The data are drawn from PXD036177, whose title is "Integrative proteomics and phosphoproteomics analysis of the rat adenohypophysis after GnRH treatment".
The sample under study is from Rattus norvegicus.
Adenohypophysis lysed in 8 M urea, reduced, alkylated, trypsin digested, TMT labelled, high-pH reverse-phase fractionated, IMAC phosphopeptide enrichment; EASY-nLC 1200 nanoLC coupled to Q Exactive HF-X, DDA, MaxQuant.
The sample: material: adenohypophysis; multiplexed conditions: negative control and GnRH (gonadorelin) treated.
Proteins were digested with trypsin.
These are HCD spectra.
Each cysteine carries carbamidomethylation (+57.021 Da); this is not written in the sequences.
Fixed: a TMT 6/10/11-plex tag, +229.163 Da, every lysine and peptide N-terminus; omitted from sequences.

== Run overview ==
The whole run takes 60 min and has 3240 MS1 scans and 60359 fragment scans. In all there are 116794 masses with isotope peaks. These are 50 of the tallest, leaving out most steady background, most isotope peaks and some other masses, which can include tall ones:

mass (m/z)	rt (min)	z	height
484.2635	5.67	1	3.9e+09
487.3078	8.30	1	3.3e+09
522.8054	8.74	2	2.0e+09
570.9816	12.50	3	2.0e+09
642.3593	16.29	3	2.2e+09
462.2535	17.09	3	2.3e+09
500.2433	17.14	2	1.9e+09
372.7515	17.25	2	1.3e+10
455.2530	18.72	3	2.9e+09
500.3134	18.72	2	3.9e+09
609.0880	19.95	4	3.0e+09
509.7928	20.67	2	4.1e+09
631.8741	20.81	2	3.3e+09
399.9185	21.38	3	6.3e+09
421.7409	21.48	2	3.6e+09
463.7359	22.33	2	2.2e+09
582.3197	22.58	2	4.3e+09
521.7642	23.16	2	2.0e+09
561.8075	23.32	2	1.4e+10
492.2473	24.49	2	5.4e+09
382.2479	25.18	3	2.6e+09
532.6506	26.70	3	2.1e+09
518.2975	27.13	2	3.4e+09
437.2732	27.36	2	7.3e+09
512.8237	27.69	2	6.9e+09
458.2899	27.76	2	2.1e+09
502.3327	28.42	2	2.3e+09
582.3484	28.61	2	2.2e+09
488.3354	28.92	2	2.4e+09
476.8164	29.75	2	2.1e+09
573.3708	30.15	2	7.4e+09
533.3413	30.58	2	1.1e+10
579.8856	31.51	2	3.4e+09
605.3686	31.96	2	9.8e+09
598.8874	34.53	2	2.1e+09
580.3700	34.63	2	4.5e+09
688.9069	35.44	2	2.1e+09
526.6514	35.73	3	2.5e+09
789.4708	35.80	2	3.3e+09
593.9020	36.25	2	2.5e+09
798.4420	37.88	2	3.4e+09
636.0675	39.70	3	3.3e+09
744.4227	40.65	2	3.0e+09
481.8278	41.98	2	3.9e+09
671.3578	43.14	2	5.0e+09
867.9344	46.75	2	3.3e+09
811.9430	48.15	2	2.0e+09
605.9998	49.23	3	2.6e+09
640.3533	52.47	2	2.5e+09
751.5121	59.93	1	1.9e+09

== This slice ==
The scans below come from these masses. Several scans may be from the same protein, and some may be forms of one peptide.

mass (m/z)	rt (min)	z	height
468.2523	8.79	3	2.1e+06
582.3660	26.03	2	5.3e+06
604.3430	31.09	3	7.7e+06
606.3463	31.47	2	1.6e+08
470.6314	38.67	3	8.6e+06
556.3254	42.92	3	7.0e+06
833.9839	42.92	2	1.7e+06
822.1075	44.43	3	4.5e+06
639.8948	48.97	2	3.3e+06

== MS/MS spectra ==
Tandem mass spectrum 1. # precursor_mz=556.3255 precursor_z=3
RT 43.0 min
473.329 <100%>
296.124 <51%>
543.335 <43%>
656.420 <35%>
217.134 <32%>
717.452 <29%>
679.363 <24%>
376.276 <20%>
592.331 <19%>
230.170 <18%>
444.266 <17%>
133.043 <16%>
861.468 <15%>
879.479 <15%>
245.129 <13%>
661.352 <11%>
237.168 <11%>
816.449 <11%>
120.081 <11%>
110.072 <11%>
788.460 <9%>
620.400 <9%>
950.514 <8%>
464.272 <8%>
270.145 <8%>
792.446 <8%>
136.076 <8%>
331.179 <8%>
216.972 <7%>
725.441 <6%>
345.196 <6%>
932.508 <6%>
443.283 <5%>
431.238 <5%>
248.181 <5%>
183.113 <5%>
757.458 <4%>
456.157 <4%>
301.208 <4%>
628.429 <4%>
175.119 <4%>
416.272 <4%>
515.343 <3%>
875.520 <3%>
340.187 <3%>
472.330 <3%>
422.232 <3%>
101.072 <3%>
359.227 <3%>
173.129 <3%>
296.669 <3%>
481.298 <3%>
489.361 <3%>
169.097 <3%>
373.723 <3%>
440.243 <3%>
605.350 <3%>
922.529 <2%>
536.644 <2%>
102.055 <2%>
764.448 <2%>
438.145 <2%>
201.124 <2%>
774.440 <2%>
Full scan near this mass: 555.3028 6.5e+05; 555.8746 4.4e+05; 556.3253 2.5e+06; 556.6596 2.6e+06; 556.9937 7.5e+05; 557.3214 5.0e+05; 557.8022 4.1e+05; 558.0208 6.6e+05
Best match: AYQSLSAPFPK (99%)
From: Neurosecretory protein VGF (Vgf, P20156)
Ion assignments: 473.329 y2, 217.134 PF-CO internal, 717.452 y4, 679.363 b4, 376.276 y1, 592.331 b3, 230.170 intact tag, 861.468 b6-H2O, 879.479 b6, 245.129 PF internal, 661.352 b4-H2O, 237.168 y2^2, 120.081 imm F, 620.400 y3, 950.514 b7, 464.272 b2, 792.446 b5, 136.076 imm Y, 932.508 b7-H2O, 183.113 SL-H2O internal, 301.208 b1, 875.520 y6, 101.072 imm Q, 359.227 y4^2, 173.129 SL-CO internal, 169.097 AP internal, 764.448 a5, 201.124 SL internal, 774.440 b5-H2O

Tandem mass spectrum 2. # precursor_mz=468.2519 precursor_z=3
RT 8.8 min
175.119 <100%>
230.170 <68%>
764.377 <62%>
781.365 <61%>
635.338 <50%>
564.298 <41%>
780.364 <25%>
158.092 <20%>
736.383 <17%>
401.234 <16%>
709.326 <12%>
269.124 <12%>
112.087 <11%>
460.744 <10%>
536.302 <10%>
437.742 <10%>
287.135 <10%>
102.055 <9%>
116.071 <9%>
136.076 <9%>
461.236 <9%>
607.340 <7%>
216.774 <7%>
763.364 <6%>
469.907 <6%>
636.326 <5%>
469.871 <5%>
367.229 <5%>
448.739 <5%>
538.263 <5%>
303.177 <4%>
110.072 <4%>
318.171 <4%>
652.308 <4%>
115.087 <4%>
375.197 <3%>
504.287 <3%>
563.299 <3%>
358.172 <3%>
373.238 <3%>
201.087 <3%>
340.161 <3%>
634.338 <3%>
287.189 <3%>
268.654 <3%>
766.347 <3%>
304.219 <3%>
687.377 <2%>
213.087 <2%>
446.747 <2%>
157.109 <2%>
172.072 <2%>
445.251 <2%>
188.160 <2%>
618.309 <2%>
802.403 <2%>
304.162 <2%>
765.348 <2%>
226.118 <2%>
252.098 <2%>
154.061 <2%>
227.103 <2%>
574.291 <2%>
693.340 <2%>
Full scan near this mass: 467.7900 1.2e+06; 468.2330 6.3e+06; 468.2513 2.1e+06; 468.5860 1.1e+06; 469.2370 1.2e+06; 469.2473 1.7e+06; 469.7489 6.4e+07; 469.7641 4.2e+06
Best match: HHPDLEAQAR (98%)
From: Neurosecretory protein VGF (Vgf, P20156)
Ion assignments: 175.119 y1, 230.170 intact tag, 158.092 y1-NH3, 112.087 imm R-NH3, 102.055 imm E, 367.229 b1, 110.072 imm H, 504.287 b2, 687.377 y6, 157.109 y1-H2O, 445.251 y4, 802.403 y7, 574.291 y5

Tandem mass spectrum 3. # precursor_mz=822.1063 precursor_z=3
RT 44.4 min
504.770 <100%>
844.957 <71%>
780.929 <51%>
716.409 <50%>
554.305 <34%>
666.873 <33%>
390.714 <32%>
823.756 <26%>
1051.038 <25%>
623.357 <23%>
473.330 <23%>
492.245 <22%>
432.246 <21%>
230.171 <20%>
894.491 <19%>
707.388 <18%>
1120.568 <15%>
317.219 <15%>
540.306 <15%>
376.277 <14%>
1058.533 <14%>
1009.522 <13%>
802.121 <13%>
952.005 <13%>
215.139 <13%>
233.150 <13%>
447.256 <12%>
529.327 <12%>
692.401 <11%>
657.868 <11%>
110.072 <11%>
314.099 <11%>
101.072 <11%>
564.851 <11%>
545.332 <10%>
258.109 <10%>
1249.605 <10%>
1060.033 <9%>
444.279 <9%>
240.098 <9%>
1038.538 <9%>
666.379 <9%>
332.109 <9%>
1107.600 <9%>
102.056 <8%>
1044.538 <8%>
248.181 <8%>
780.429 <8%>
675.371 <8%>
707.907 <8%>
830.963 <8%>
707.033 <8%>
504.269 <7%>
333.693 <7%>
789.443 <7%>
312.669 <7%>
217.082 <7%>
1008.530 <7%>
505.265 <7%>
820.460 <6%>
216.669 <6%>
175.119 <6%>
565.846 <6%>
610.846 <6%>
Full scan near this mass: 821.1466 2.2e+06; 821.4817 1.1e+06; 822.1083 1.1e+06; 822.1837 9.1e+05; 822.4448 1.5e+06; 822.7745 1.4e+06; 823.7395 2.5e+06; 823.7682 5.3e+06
Best match: KLACQADSVEQVDDTILT (99%)
From: Stalled ribosome sensor GCN1 (Gcn1, F1LRI5)
Ion assignments: 844.957 b11^2, 780.929 b10^2, 716.409 b9^2, 666.873 b8^2, 1051.038 b15-H2O^2, 623.357 b7^2, 230.171 intact tag, 894.491 b12^2, 1009.522 b14^2, 952.005 b13^2, 215.139 y2-H2O, 233.150 y2, 657.868 b8-H2O^2, 314.099 DDT-H2O internal, 101.072 imm Q, 1060.033 b15^2, 332.109 DDT internal, 102.056 y1-H2O, 565.846 b6^2

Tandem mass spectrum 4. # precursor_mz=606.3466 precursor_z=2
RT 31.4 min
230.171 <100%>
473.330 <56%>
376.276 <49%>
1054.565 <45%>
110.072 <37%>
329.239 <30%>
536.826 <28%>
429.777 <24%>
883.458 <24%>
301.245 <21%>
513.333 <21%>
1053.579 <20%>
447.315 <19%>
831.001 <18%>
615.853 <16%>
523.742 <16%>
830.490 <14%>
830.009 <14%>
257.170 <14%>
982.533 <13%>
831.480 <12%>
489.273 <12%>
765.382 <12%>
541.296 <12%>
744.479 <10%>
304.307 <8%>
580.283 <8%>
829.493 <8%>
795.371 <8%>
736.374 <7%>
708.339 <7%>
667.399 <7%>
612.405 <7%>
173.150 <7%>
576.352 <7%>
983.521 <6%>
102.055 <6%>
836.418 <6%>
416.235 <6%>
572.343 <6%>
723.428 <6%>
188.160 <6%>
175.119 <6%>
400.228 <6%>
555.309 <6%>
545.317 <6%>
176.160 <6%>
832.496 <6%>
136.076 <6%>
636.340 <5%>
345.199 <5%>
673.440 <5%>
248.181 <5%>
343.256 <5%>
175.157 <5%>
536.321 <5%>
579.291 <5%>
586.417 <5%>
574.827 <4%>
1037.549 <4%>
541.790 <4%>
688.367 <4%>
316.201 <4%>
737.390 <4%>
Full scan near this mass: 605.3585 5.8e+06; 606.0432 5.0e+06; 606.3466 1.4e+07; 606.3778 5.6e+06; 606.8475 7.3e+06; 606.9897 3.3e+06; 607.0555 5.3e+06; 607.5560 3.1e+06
Best match: MAGFEAK (90%)
From: Proteasome (Prosome, macropain) subunit, beta type 7 (Psmb7, A6JEU7)
Ion assignments: 230.171 intact tag, 376.276 y1, 447.315 y2, 489.273 b3, 765.382 b5, 576.352 y3, 102.055 imm E, 836.418 b6, 723.428 y4, 636.340 b4, 737.390 a5

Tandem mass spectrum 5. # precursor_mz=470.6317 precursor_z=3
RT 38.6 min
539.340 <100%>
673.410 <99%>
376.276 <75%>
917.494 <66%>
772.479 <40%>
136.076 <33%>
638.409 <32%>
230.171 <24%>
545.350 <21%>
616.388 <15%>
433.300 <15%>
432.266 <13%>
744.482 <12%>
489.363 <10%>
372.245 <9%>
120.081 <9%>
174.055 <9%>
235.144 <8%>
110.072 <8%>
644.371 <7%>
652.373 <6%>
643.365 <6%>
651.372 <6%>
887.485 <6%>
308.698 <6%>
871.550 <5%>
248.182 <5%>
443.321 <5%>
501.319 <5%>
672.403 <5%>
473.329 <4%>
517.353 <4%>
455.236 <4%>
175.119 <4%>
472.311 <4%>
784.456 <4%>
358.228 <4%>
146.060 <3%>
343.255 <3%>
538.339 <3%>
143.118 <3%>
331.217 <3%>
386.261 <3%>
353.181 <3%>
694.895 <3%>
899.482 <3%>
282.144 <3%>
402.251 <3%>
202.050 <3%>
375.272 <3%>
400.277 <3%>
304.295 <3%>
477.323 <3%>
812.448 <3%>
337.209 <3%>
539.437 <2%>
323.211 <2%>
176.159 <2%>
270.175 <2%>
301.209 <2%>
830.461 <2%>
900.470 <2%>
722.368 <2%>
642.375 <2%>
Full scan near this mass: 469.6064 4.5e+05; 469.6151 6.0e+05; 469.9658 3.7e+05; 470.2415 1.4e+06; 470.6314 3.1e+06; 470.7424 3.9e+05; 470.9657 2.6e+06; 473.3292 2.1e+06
Best match: TTIAGVVYK (99%)
From: Proteasome (Prosome, macropain) subunit, beta type 7 (Psmb7, A6JEU7)
Ion assignments: 539.340 y2, 673.410 b5, 376.276 y1, 772.479 b6, 136.076 imm Y, 638.409 y3, 230.171 intact tag, 545.350 b3, 616.388 b4, 432.266 b2, 744.482 a6, 871.550 b7, 517.353 a3, 331.217 b1, 270.175 y2^2

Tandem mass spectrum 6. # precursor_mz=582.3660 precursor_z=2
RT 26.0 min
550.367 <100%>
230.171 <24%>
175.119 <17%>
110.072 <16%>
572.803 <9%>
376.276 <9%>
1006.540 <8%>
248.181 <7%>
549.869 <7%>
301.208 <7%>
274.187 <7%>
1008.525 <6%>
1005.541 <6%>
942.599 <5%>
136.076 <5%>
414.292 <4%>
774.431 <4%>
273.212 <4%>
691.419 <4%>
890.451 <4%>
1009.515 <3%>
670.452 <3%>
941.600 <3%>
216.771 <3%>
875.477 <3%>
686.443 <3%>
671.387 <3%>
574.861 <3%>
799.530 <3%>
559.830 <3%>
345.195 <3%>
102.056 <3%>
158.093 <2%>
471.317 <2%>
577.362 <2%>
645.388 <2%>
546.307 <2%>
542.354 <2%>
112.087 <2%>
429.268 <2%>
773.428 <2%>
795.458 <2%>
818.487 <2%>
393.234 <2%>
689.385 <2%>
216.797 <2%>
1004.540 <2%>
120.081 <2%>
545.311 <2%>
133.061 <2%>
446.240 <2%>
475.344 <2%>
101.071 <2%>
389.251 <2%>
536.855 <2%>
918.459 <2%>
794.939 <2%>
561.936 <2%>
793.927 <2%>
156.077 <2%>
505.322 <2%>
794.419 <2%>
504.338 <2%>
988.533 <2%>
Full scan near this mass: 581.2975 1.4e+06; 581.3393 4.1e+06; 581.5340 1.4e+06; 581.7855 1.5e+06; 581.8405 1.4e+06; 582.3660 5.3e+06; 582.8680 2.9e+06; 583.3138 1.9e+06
Best match: ALGAM(+15.99)VK (90%)
From: Stalled ribosome sensor GCN1 (Gcn1, F1LRI5)
Ion assignments: 550.367 prec-CH4SO^2, 230.171 intact tag, 376.276 y1, 301.208 b1, 414.292 b2, 273.212 a1, 686.443 y5-CH4SO, 799.530 y6-CH4SO, 471.317 b3, 542.354 b4, 689.385 b5, 475.344 y2

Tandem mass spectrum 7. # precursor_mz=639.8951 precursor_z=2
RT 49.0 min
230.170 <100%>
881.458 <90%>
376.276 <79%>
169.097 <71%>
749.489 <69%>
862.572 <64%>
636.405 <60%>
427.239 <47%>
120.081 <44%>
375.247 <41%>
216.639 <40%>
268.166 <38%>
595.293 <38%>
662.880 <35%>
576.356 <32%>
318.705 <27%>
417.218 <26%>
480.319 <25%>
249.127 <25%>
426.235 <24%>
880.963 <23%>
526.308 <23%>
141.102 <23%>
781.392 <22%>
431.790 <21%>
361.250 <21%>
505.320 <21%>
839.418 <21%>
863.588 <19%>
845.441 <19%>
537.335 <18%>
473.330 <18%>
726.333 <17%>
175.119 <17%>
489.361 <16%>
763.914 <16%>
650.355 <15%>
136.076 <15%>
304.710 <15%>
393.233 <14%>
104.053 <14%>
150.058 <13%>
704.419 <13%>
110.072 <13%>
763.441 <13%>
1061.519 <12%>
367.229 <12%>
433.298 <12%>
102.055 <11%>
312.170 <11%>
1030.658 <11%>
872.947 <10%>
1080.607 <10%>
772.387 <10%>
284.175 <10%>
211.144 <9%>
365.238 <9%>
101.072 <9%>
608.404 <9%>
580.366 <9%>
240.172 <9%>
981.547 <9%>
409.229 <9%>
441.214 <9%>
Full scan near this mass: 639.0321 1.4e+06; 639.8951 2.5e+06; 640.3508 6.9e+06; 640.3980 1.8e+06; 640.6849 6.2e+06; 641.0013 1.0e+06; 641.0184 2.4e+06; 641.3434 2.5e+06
Best match: HLGVILPAVM (99%)
From: Stalled ribosome sensor GCN1 (Gcn1, F1LRI5)
Ion assignments: 230.170 intact tag, 749.489 b5, 862.572 b6, 636.405 b4, 375.247 b5^2, 268.166 PAV internal, 417.218 y4, 480.319 b2, 249.127 y2, 431.790 b6^2, 537.335 b3, 104.053 imm M, 150.058 y1, 110.072 imm H, 367.229 b1, 1030.658 b8, 608.404 a4

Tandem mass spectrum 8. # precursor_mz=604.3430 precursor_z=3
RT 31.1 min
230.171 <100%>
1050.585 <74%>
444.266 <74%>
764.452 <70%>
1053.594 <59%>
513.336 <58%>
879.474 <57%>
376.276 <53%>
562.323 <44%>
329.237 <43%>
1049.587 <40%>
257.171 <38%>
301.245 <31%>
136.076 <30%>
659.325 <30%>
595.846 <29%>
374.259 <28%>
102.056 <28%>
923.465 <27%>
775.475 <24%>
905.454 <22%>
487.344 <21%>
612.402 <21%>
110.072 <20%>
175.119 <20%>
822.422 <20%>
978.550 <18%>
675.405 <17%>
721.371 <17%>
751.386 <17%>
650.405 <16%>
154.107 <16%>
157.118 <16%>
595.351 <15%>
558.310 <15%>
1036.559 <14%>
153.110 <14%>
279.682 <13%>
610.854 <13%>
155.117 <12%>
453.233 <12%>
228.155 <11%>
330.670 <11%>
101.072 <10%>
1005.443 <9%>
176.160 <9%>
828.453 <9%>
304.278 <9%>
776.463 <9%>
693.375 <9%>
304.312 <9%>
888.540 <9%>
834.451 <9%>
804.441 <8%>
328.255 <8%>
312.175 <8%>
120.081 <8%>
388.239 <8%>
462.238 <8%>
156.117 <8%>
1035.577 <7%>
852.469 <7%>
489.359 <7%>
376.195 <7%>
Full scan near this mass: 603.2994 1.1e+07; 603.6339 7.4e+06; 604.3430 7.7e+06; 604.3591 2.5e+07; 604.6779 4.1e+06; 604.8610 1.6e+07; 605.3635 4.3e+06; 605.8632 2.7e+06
Best match: EYTQATIYVHK (99%)
From: Ubiquitin carboxyl-terminal hydrolase 48 (Usp48, Q76LT8)
Ion assignments: 230.171 intact tag, 513.336 y2, 376.276 y1, 257.171 y2^2, 136.076 imm Y, 102.056 imm E, 923.465 b6, 775.475 y4, 905.454 b6-H2O, 612.402 y3, 110.072 imm H, 822.422 b5, 751.386 b4, 1036.559 b7, 101.072 imm Q, 888.540 y5, 388.239 y4^2
Looks chimeric with: FANIEEDTPSYHR/3 at m/z 603.30, with 175.119 y1, 562.323 b3, 659.325 y5, 675.405 b4, 804.441 b5

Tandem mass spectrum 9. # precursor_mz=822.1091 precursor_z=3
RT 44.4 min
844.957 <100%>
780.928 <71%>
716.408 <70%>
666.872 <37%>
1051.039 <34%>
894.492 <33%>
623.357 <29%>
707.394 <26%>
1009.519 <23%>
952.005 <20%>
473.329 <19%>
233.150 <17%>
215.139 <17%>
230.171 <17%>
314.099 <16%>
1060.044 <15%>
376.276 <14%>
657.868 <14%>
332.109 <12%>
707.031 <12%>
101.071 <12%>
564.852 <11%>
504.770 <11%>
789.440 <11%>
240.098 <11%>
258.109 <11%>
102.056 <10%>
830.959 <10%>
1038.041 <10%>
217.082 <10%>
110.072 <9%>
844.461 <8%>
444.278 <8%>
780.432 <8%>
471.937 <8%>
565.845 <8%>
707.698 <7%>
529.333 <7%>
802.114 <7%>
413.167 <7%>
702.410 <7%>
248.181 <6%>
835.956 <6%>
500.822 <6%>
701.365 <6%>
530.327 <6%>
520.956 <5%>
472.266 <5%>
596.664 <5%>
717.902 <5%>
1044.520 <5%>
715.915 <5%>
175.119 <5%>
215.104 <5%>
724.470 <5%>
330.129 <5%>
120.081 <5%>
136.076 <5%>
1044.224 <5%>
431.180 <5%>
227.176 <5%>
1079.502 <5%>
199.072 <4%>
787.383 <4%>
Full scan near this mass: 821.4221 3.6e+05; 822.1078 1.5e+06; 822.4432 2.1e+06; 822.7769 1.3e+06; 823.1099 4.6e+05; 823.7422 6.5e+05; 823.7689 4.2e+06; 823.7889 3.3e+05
Same precursor as scan 3 and at about the same time. The peaks in common include scan 3's b9^2, b10^2, b11^2, b12^2, b13^2, b14^2, b15^2 and y2.
Best match: KLACQADSVEQVDDTILT (99%)
From: Stalled ribosome sensor GCN1 (Gcn1, F1LRI5)
Ion assignments: 844.957 b11^2, 780.928 b10^2, 716.408 b9^2, 666.872 b8^2, 1051.039 b15-H2O^2, 894.492 b12^2, 623.357 b7^2, 707.394 b9-H2O^2, 1009.519 b14^2, 952.005 b13^2, 233.150 y2, 215.139 y2-H2O, 230.171 intact tag, 314.099 DDT-H2O internal, 1060.044 b15^2, 657.868 b8-H2O^2, 332.109 DDT internal, 101.071 imm Q, 240.098 EQ-H2O internal, 258.109 EQ internal, 102.056 y1-H2O, 217.082 DT internal, 565.845 b6^2, 835.956 b11-H2O^2, 530.327 b5^2, 215.104 VD internal, 330.129 VDD internal, 431.180 DSVE internal, 227.176 IL internal, 199.072 DT-H2O internal

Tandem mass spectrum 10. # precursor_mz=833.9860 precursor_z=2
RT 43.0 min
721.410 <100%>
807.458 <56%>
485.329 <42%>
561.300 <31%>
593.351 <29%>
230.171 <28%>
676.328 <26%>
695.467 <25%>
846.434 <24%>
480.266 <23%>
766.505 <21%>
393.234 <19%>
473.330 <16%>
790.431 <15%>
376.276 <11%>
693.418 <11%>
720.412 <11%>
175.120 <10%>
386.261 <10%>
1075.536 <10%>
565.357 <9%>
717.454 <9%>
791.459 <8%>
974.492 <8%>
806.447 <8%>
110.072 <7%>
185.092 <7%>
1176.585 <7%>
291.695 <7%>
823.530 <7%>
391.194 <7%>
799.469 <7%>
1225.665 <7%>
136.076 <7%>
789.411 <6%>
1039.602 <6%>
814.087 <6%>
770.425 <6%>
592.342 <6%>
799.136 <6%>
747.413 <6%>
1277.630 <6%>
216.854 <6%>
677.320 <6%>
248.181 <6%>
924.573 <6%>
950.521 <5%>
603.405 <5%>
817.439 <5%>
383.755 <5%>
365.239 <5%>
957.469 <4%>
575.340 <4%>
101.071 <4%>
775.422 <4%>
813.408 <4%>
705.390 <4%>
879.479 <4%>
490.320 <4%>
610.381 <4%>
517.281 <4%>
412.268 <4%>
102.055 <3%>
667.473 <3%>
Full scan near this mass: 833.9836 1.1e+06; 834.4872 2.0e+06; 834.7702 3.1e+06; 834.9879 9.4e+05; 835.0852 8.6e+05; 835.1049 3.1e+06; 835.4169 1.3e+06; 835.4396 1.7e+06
Same neutral mass as scan 1, at another charge and at about the same time. Shared peaks include scan 1's b6, b7, y1, y2 and y4.
Best match: AYQSLSAPFPK (85%); YAQSLSAPFPK (5%)
These differ by one swap of neighbours.
From: Neurosecretory protein VGF (Vgf, P20156)
Ion assignments, assuming the first: 593.351 y9-H2O^2, 230.171 intact tag, 473.330 y2, 376.276 y1, 717.454 y4, 136.076 imm Y, 950.521 b7, 101.071 imm Q, 775.422 b5-NH3, 879.479 b6

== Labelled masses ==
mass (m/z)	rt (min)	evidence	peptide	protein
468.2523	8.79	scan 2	HHPDLEAQAR	Vgf
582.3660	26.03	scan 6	ALGAM(+15.99)VK	Gcn1
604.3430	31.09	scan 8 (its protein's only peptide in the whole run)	EYTQATIYVHK	Usp48 (rests on one peptide)
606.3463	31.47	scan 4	MAGFEAK	Psmb7
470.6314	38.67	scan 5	TTIAGVVYK	Psmb7
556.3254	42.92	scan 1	AYQSLSAPFPK	Vgf
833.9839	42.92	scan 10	AYQSLSAPFPK	Vgf
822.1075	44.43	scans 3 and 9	KLACQADSVEQVDDTILT	Gcn1
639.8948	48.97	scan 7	HLGVILPAVM	Gcn1

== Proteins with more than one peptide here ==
- Scans 1, 2 and 10: 2 peptides of Neurosecretory protein VGF (Vgf, P20156). These scans cover residues 271-281 and 577-586 of its 617 residues.
- Scans 3, 6, 7 and 9: 3 peptides of Stalled ribosome sensor GCN1 (Gcn1, F1LRI5). These scans cover residues 1680-1686, 2108-2117 and 2654-2671 of its 2671 residues.
- Scans 4 and 5: 2 peptides of Proteasome (Prosome, macropain) subunit, beta type 7 (Psmb7, A6JEU7). These scans cover residues 1-7 and 108-116 of its 295 residues.